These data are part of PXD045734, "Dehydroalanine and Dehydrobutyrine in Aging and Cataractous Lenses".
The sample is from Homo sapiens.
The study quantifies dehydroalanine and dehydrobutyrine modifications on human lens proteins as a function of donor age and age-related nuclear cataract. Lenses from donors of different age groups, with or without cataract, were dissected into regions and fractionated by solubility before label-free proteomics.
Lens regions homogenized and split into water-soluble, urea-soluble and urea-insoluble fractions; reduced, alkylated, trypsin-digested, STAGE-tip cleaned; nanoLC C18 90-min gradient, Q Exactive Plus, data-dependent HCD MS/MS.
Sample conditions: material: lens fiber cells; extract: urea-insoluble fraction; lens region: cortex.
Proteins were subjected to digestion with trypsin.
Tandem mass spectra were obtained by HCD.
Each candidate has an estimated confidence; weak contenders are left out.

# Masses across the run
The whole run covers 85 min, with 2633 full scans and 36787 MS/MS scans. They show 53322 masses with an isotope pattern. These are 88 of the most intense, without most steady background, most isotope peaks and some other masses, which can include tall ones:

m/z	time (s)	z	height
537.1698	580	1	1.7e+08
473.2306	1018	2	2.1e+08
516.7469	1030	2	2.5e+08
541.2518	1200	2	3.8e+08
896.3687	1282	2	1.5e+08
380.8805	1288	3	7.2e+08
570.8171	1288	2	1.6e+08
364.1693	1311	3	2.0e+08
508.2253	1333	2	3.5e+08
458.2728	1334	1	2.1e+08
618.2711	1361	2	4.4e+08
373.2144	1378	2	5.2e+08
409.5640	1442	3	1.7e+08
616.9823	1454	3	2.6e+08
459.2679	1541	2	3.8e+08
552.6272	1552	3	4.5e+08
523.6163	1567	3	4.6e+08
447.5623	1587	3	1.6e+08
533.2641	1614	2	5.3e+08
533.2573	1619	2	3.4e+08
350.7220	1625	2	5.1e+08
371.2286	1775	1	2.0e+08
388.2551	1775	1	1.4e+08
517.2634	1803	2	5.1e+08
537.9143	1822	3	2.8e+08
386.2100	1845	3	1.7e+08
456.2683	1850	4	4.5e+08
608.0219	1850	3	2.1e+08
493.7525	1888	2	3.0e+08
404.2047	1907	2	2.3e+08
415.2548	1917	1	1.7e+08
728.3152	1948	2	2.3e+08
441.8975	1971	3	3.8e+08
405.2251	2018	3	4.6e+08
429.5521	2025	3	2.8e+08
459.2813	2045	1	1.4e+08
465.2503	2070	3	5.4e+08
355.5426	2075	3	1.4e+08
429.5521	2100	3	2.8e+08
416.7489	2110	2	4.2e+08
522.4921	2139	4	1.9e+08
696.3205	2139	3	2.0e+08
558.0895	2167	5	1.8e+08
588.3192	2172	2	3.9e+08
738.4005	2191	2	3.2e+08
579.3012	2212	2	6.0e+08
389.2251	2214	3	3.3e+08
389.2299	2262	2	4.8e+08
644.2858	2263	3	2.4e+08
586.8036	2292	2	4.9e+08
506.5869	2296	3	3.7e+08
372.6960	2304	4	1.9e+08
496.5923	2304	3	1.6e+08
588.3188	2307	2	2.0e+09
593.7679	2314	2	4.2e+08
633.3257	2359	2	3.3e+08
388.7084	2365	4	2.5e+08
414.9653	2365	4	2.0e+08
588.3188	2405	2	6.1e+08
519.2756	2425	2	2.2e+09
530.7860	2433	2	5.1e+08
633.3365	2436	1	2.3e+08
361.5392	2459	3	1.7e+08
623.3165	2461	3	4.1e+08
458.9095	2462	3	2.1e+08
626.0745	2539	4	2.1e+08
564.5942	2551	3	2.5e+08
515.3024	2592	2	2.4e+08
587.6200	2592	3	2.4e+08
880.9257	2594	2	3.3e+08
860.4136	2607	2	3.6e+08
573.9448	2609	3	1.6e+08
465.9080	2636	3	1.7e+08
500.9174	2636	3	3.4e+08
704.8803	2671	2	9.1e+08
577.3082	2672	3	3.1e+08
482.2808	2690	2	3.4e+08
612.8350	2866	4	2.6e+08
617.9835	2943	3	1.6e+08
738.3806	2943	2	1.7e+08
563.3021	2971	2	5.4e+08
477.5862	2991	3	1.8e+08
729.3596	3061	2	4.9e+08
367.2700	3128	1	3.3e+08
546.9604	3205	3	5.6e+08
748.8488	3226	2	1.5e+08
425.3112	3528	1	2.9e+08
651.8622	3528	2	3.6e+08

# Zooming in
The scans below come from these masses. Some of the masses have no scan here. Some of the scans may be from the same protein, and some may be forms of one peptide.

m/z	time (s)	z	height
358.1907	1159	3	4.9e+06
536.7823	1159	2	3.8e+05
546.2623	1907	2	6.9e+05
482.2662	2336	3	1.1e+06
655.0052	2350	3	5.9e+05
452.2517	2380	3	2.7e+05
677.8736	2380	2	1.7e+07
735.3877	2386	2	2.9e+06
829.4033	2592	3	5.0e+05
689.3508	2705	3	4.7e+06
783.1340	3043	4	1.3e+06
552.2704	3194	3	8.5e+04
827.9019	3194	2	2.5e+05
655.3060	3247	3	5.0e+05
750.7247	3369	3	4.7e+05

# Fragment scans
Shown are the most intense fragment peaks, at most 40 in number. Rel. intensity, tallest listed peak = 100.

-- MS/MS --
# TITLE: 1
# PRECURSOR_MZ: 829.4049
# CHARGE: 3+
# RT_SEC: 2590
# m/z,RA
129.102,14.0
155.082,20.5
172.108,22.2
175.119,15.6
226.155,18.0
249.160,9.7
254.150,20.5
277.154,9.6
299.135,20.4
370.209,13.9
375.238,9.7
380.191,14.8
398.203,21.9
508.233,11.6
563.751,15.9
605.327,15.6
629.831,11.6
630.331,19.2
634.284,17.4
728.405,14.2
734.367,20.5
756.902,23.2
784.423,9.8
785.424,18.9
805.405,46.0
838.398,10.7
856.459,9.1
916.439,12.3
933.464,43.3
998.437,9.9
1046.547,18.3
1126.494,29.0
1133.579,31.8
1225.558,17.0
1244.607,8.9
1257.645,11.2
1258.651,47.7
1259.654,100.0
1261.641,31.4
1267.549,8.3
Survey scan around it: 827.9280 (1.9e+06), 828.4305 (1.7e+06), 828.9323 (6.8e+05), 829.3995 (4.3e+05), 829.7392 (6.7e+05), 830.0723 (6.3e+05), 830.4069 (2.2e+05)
Hits:
#1 VELH[Carbamidomethyl]NTSC[Carbamidomethyl]QVQSLQAETESLR (40%)
#2 [Carbamidomethyl]-VELHNTSC[Carbamidomethyl]QVQSLQAETESLR (15%)
#3 VE[Carbamidomethyl]LHNTSC[Carbamidomethyl]QVQSLQAETESLR (10%)
The fragments leave the site open.
Protein: Phakinin (BFSP2, Q13515), if the peptide is right
Explained peaks, assuming the first:
  805.405 y7
  933.464 y8
  1133.579 y10
  1261.641 y11
  1126.494 b9
  734.367 y6
  1046.547 y9
  1225.558 b10
  563.751 b9++
  175.119 y1
  605.327 y5
  916.439 y8-NH3
  838.398 b7
  998.437 b8
  375.238 y3
  1244.607 y11-NH3

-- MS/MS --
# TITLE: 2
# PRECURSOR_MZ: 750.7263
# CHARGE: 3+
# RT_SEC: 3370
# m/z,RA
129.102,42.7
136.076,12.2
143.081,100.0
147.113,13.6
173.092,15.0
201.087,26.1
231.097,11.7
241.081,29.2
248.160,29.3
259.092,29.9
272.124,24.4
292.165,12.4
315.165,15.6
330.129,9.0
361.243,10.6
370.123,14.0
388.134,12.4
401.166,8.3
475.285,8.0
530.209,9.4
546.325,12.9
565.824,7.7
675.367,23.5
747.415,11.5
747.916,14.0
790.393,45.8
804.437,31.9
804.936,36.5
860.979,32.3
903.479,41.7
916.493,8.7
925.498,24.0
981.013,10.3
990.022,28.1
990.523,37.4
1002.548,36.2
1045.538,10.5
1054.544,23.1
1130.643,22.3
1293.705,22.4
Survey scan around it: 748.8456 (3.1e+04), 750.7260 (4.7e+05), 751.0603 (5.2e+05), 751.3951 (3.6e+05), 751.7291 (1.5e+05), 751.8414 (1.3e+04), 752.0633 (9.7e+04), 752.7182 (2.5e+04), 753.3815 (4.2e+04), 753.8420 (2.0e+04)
Hits:
#1 AAEEEINSLYKVIDEANLTK (99%)
Protein: Phakinin (BFSP2, Q13515)
Explained peaks:
  143.081 b2
  790.393 y7
  129.102 y1-H2O
  903.479 y8
  990.523 y17++ iso1
  804.936 y14++ iso1
  1002.548 y9
  860.979 y15++
  804.437 y14++
  259.092 int. EE
  248.160 y2
  241.081 int. EE-H2O
  990.022 y17++
  201.087 int. AE
  272.124 b3
  925.498 y16++
  675.367 y6
  1054.544 y18++
  1293.705 y11
  1130.643 y10
  315.165 int. INS
  173.092 int. AE-CO
  370.123 int. EEE-H2O
  747.916 y13++ iso1
  147.113 y1
  546.325 y5
  388.134 int. EEE
  292.165 int. YK
  136.076 imm Y
  231.097 int. EE-CO
  747.415 y13++
  361.243 y3
  1045.538 y18-H2O++
  981.013 y17-H2O++
  530.209 b5
  330.129 int. AEE
  916.493 y16-H2O++
  401.166 b4
  475.285 y4
  565.824 y10++

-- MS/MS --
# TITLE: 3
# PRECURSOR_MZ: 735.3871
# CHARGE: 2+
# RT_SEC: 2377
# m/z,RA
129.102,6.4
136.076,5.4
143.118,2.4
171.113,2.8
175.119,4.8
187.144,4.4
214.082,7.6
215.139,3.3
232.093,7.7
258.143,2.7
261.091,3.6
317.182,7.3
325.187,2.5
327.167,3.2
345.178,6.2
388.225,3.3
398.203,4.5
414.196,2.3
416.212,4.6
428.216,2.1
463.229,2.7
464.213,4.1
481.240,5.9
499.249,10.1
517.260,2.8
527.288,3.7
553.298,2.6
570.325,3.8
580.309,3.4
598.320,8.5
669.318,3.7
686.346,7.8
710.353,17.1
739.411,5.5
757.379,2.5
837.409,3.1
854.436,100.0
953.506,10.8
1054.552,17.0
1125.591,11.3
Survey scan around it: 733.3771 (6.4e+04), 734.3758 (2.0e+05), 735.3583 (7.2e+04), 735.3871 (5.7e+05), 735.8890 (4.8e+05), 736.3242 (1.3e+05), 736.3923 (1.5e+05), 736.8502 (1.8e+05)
Hits:
#1 SSGLATVPAPGLERD (99%)
Protein: Phakinin (BFSP2, Q13515)
Explained peaks:
  854.436 y8
  1054.552 y10
  1125.591 y11
  953.506 y9
  499.249 b6-H2O
  598.320 b7-H2O
  686.346 y6
  232.093 b3
  214.082 b3-H2O
  317.182 a4
  345.178 b4
  416.212 b5
  398.203 b5-H2O
  669.318 y6-NH3
  327.167 b4-H2O
  837.409 y8-NH3
  171.113 int. GL
  517.260 b6
  258.143 int. SGL
  757.379 y7
  143.118 int. GL-CO

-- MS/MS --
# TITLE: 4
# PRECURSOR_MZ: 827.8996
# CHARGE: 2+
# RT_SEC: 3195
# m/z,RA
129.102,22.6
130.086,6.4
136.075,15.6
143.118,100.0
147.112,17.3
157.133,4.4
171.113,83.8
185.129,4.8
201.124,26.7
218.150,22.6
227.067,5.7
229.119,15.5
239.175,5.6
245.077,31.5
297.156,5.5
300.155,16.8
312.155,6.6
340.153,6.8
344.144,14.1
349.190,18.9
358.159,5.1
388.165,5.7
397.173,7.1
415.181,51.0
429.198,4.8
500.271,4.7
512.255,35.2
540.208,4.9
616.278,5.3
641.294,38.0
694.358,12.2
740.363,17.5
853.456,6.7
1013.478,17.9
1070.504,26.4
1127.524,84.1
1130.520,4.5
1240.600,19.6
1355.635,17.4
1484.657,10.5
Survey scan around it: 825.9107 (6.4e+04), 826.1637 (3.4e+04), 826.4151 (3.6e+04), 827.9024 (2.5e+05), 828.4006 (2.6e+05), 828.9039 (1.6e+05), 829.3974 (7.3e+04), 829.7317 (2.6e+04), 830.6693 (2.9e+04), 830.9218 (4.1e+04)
Hits:
#1 AVEDLGGC[Carbamidomethyl]LVEYMAK (99%)
Protein: Phakinin (BFSP2, Q13515)
Explained peaks:
  143.118 a2
  1127.524 y10
  171.113 b2
  415.181 b4
  641.294 y5
  512.255 y4
  245.077 int. ED
  201.124 y2-NH3
  1070.504 y9
  129.102 y1-H2O
  218.150 y2
  1240.600 y11
  349.190 y3
  1013.478 y8
  740.363 y6
  1355.635 y12
  147.112 y1
  300.155 b3
  136.075 imm Y
  229.119 int. VE
  344.144 int. VED
  1484.657 y13
  397.173 b4-H2O
  340.153 int. EDL-H2O
  853.456 y7
  130.086 y1-NH3
  227.067 int. ED-H2O
  388.165 int. LGGC[Carbamidomethyl]
  358.159 int. EDL

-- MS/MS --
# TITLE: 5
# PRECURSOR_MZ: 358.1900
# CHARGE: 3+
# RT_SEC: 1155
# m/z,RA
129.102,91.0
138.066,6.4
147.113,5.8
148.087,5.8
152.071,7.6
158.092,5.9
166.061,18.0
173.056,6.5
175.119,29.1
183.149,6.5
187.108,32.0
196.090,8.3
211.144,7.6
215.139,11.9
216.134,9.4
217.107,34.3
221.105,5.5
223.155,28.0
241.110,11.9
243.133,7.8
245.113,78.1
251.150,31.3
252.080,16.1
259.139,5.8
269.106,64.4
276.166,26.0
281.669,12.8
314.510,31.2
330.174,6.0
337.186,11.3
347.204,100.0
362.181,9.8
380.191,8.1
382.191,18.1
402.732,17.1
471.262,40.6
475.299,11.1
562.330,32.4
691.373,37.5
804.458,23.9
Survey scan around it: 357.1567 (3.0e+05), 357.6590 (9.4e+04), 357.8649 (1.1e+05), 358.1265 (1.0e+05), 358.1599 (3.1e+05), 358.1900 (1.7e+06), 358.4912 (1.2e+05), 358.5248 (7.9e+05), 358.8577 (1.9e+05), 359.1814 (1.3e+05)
Hits:
#1 MHLESKATR (99%)
Protein: Phakinin (BFSP2, Q13515)
Explained peaks:
  347.204 y3
  269.106 b2
  471.262 y8++
  691.373 y6
  562.330 y5
  251.150 int. HL
  314.510 y8+++
  175.119 y1
  223.155 int. HL-CO
  276.166 y2
  804.458 y7
  382.191 b3
  402.732 y7++
  281.669 y5++
  215.139 int. LE-CO
  241.110 a2
  337.186 y6-H2O++
  475.299 y4
  362.181 int. HLE-H2O
  216.134 int. SK
  380.191 int. HLE
  243.133 int. LE
  330.174 y3-NH3
  158.092 y1-NH3
  259.139 y2-NH3

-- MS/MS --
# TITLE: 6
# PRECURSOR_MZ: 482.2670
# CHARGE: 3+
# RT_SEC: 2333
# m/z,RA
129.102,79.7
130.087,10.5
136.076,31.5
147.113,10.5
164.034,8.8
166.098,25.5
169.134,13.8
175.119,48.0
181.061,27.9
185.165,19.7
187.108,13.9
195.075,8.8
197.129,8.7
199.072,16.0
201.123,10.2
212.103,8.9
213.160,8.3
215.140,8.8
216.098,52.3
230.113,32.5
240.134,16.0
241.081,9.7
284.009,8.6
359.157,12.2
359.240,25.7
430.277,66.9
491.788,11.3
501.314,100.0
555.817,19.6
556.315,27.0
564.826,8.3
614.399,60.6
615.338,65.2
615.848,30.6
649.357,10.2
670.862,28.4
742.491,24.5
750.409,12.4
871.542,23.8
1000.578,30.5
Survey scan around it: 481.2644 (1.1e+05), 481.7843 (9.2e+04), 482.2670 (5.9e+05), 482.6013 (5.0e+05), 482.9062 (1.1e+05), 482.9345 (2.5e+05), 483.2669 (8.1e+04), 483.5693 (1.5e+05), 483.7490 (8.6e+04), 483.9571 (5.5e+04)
Hits:
#1 SQTQEEKLAAALR (99%)
Protein: Phakinin (BFSP2, Q13515)
Explained peaks:
  501.314 y5
  430.277 y4
  614.399 y6
  216.098 b2
  175.119 y1
  230.113 int. QT
  1000.578 y9
  670.862 y12-NH3++
  556.315 y10-H2O++ iso1
  359.240 y3
  742.491 y7
  871.542 y8
  555.817 y10-H2O++
  199.072 b2-NH3
  359.157 int. TQE
  491.788 y9-H2O++
  212.103 int. QT-H2O
  564.826 y10++

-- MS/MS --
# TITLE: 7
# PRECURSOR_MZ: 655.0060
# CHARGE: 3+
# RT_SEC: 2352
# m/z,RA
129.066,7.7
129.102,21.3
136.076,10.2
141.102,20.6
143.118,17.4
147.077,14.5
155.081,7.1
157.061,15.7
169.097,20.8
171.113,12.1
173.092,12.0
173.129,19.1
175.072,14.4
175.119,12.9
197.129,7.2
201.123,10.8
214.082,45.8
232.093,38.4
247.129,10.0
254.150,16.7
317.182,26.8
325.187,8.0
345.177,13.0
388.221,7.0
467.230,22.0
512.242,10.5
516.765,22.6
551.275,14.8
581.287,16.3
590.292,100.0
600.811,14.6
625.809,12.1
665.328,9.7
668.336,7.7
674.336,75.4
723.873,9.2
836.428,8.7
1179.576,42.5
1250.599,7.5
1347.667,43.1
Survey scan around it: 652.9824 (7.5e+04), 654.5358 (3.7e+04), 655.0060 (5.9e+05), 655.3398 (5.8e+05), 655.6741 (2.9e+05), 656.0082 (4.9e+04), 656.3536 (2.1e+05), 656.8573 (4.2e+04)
Compared with scan 3, the neutral mass is about 493.24 Da heavier. Shared peaks include that scan's b3 and b4. Moved by the same mass: scan 3's y6 to 1179.576 (y11 here), y8 to 1347.667 (y13 here).
Hits:
#1 SSGLATVPAPGLERDHGAVE (90%)
Protein: Phakinin (BFSP2, Q13515)
Explained peaks:
  590.292 y11++
  674.336 y13++
  214.082 b3-H2O
  1347.667 y13
  1179.576 y11
  232.093 b3
  317.182 a4
  169.097 int. PA
  141.102 int. PA-CO
  173.129 int. TV-CO
  143.118 int. GL-CO
  581.287 y11-H2O++
  157.061 b2-H2O
  147.077 a2
  175.072 b2
  345.177 b4
  625.809 y12++
  171.113 int. GL
  173.092 int. AT
  201.123 int. TV
  512.242 y5
  247.129 y2
  665.328 y13-H2O++
  723.873 y14++
  129.066 int. GA
  668.336 int. PGLERD
  197.129 int. VP
  155.081 int. PG

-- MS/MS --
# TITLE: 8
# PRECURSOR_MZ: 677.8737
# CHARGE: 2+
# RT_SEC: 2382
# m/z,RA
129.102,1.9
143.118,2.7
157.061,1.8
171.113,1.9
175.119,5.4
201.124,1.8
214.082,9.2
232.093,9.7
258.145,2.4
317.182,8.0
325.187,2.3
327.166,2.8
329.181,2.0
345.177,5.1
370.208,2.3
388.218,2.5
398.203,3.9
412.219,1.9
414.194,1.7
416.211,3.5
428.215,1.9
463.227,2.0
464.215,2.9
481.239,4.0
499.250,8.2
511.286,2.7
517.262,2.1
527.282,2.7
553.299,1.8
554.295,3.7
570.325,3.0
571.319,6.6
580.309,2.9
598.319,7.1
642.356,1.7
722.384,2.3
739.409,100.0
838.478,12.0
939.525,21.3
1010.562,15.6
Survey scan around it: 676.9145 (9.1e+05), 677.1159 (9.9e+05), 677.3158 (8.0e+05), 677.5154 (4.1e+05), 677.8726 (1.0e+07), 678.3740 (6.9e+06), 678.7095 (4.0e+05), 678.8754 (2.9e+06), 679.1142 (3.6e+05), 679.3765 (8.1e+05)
Relative to scan 3, this peptide measures about 115.03 Da lighter. Recurring here: that scan's b3, b4, b5 and b6. Moved by the same mass: that scan's y6 to 571.319 (y5 here), y7 to 642.356 (y6 here), y8 to 739.409 (y7 here), y9 to 838.478 (y8 here), y10 to 939.525 (y9 here).
Hits:
#1 SSGLATVPAPGLER (99%)
Protein: Phakinin (BFSP2, Q13515)
Explained peaks:
  739.409 y7
  939.525 y9
  1010.562 y10
  838.478 y8
  232.093 b3
  214.082 b3-H2O
  499.250 b6-H2O
  317.182 a4
  598.319 b7-H2O
  571.319 y5
  175.119 y1
  345.177 b4
  398.203 b5-H2O
  554.295 y5-NH3
  416.211 b5
  327.166 b4-H2O
  143.118 int. GL-CO
  388.218 a5
  258.145 int. SGL
  370.208 y7++
  722.384 y7-NH3
  517.262 b6
  329.181 int. SGLA
  171.113 int. GL
  201.124 int. TV
  157.061 b2-H2O
  642.356 y6

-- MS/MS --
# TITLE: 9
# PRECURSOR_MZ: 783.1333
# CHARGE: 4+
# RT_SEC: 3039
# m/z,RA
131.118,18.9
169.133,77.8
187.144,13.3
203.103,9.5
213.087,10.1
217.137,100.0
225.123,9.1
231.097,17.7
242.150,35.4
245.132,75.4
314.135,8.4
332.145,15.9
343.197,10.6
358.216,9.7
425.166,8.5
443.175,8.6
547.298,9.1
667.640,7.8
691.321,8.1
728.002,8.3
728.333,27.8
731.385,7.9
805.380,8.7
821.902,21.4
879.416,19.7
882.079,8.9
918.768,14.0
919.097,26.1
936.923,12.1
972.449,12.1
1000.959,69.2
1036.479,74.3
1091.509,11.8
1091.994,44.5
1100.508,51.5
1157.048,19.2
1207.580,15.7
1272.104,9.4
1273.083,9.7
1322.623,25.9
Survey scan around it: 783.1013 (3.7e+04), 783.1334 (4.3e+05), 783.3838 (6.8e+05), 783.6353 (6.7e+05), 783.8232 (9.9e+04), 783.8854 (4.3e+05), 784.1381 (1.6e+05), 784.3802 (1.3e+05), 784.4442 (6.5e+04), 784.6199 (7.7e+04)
Hits:
#1 LMLQTETIQAGADDFKERYENEQPFR (99%)
Protein: Phakinin (BFSP2, Q13515)
Explained peaks:
  217.137 a2
  245.132 b2
  1036.479 y17++
  1000.959 y16++
  1100.508 y18++
  1091.994 y18-NH3++
  242.150 int. LQ
  1322.623 y22++
  821.902 y12++
  879.416 y13++
  1157.048 y19++
  231.097 int. TE
  332.145 int. TET
  1207.580 y20++
  936.923 y14++
  972.449 y15++
  1091.509 y18-H2O++
  343.197 int. LQT
  213.087 int. TE-H2O
  358.216 b3
  203.103 int. TE-CO
  1272.104 y21++
  547.298 y4
  882.079 y22+++
  805.380 y20+++
  314.135 int. TET-H2O
  691.321 y17+++
  667.640 y16+++

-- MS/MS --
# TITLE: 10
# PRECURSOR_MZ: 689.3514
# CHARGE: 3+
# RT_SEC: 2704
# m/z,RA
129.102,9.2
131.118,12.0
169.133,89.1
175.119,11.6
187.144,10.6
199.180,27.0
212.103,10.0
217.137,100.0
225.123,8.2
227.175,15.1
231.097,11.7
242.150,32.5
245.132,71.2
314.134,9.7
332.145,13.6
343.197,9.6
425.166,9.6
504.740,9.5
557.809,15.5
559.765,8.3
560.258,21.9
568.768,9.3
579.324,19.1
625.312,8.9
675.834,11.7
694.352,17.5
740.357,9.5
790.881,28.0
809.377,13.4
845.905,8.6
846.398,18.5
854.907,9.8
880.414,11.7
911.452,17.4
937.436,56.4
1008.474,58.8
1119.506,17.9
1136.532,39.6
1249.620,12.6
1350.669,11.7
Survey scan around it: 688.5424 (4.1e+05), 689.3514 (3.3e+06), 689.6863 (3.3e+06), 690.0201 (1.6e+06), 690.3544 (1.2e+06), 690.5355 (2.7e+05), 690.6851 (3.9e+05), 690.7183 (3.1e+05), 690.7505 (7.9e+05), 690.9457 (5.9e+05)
Compared with scan 9, this peptide measures about 1063.47 Da lighter. The peaks in common include scan 9's b2. Moved by the same mass, divided by the ion's charge: that scan's y17++ to 504.740 (y9++ here), y18++ to 568.768 (y10++ here), y19++ to 625.312 (y11++ here), y20++ to 675.834 (y12++ here), y21++ to 740.357 (y13++ here).
Hits:
#1 LMLQTETIQAGADDFKER (99%)
Protein: Phakinin (BFSP2, Q13515)
Explained peaks:
  217.137 a2
  245.132 b2
  1008.474 y9
  937.436 y8
  1136.532 y10
  242.150 int. LQ
  790.881 y14++
  560.258 y10-NH3++
  579.324 y4
  846.398 y15-NH3++
  1119.506 y10-NH3
  694.352 y5
  911.452 y16++
  332.145 int. TET
  809.377 y6
  1249.620 y11
  231.097 int. TE
  675.834 y12++
  880.414 y7
  1350.669 y12
  175.119 y1
  854.907 y15++
  314.134 int. TET-H2O
  343.197 int. LQT
  504.740 y9++
  740.357 y13++
  568.768 y10++
  625.312 y11++
  845.905 y15-H2O++
  559.765 y10-H2O++

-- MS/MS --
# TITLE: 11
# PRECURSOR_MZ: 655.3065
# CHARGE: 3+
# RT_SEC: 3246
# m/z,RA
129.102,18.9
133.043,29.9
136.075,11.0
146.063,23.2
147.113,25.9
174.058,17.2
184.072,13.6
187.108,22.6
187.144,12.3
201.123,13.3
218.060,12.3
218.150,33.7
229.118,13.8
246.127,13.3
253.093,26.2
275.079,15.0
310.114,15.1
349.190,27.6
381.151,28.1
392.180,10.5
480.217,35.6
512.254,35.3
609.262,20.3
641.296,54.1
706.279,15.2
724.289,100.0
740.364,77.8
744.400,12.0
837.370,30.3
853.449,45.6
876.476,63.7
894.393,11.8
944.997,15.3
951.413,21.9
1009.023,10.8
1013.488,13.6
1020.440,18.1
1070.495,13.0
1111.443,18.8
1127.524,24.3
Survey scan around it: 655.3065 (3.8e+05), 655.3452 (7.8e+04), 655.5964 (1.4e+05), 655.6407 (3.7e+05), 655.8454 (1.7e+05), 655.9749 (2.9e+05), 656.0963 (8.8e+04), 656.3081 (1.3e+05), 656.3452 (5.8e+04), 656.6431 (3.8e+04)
Compared with scan 4, the neutral mass is about 309.11 Da heavier. Recurring here: scan 4's y3, y4, y5, y6, y7, y8, y9 and y10. Shifted by that mass: scan 4's b2 to 480.217 (b5 here), b3 to 609.262 (b6 here), b4 to 724.289 (b7 here).
Hits:
#1 DHGAVEDLGGC[Carbamidomethyl]LVEYMAK (99%)
Protein: Phakinin (BFSP2, Q13515)
Explained peaks:
  724.289 b7
  740.364 y6
  641.296 y5
  853.449 y7
  480.217 b5
  512.254 y4
  218.150 y2
  837.370 b8
  133.043 imm C(cam)
  381.151 b4
  349.190 y3
  253.093 b2
  147.113 y1
  1127.524 y10
  951.413 b10
  609.262 b6
  129.102 y1-H2O
  1111.443 b11
  706.279 b7-H2O
  310.114 b3
  275.079 int. GGC[Carbamidomethyl]
  229.118 int. VE
  1013.488 y8
  201.123 y2-NH3
  1070.495 y9
  218.060 int. GC[Carbamidomethyl]
  894.393 b9
  136.075 imm Y
  392.180 int. VEY

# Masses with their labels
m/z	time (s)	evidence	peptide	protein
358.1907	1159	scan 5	MHLESKATR	BFSP2
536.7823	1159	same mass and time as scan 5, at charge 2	MHLESKATR	BFSP2
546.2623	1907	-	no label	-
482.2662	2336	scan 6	SQTQEEKLAAALR	BFSP2
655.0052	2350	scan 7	SSGLATVPAPGLERDHGAVE	BFSP2
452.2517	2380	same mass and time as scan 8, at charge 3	SSGLATVPAPGLER	BFSP2
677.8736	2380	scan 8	SSGLATVPAPGLER	BFSP2
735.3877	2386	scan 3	SSGLATVPAPGLERD	BFSP2
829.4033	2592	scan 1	VELH[Carbamidomethyl]NTSC[Carbamidomethyl]QVQSLQAETESLR (only a guess)	BFSP2, if the peptide is right
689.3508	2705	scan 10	LMLQTETIQAGADDFKER	BFSP2
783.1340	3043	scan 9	LMLQTETIQAGADDFKERYENEQPFR	BFSP2
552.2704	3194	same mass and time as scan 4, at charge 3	AVEDLGGC[Carbamidomethyl]LVEYMAK	BFSP2
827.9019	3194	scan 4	AVEDLGGC[Carbamidomethyl]LVEYMAK	BFSP2
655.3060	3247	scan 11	DHGAVEDLGGC[Carbamidomethyl]LVEYMAK	BFSP2
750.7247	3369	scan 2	AAEEEINSLYKVIDEANLTK	BFSP2

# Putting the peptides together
- Scans 2, 3, 4, 5, 6, 7, 8, 9, 10 and 11: 10 peptides of Phakinin (BFSP2, Q13515). These scans cover residues 90-121, 138-146, 174-199, 201-220 and 306-318 of its 415 residues. Scan 1 may belong here too.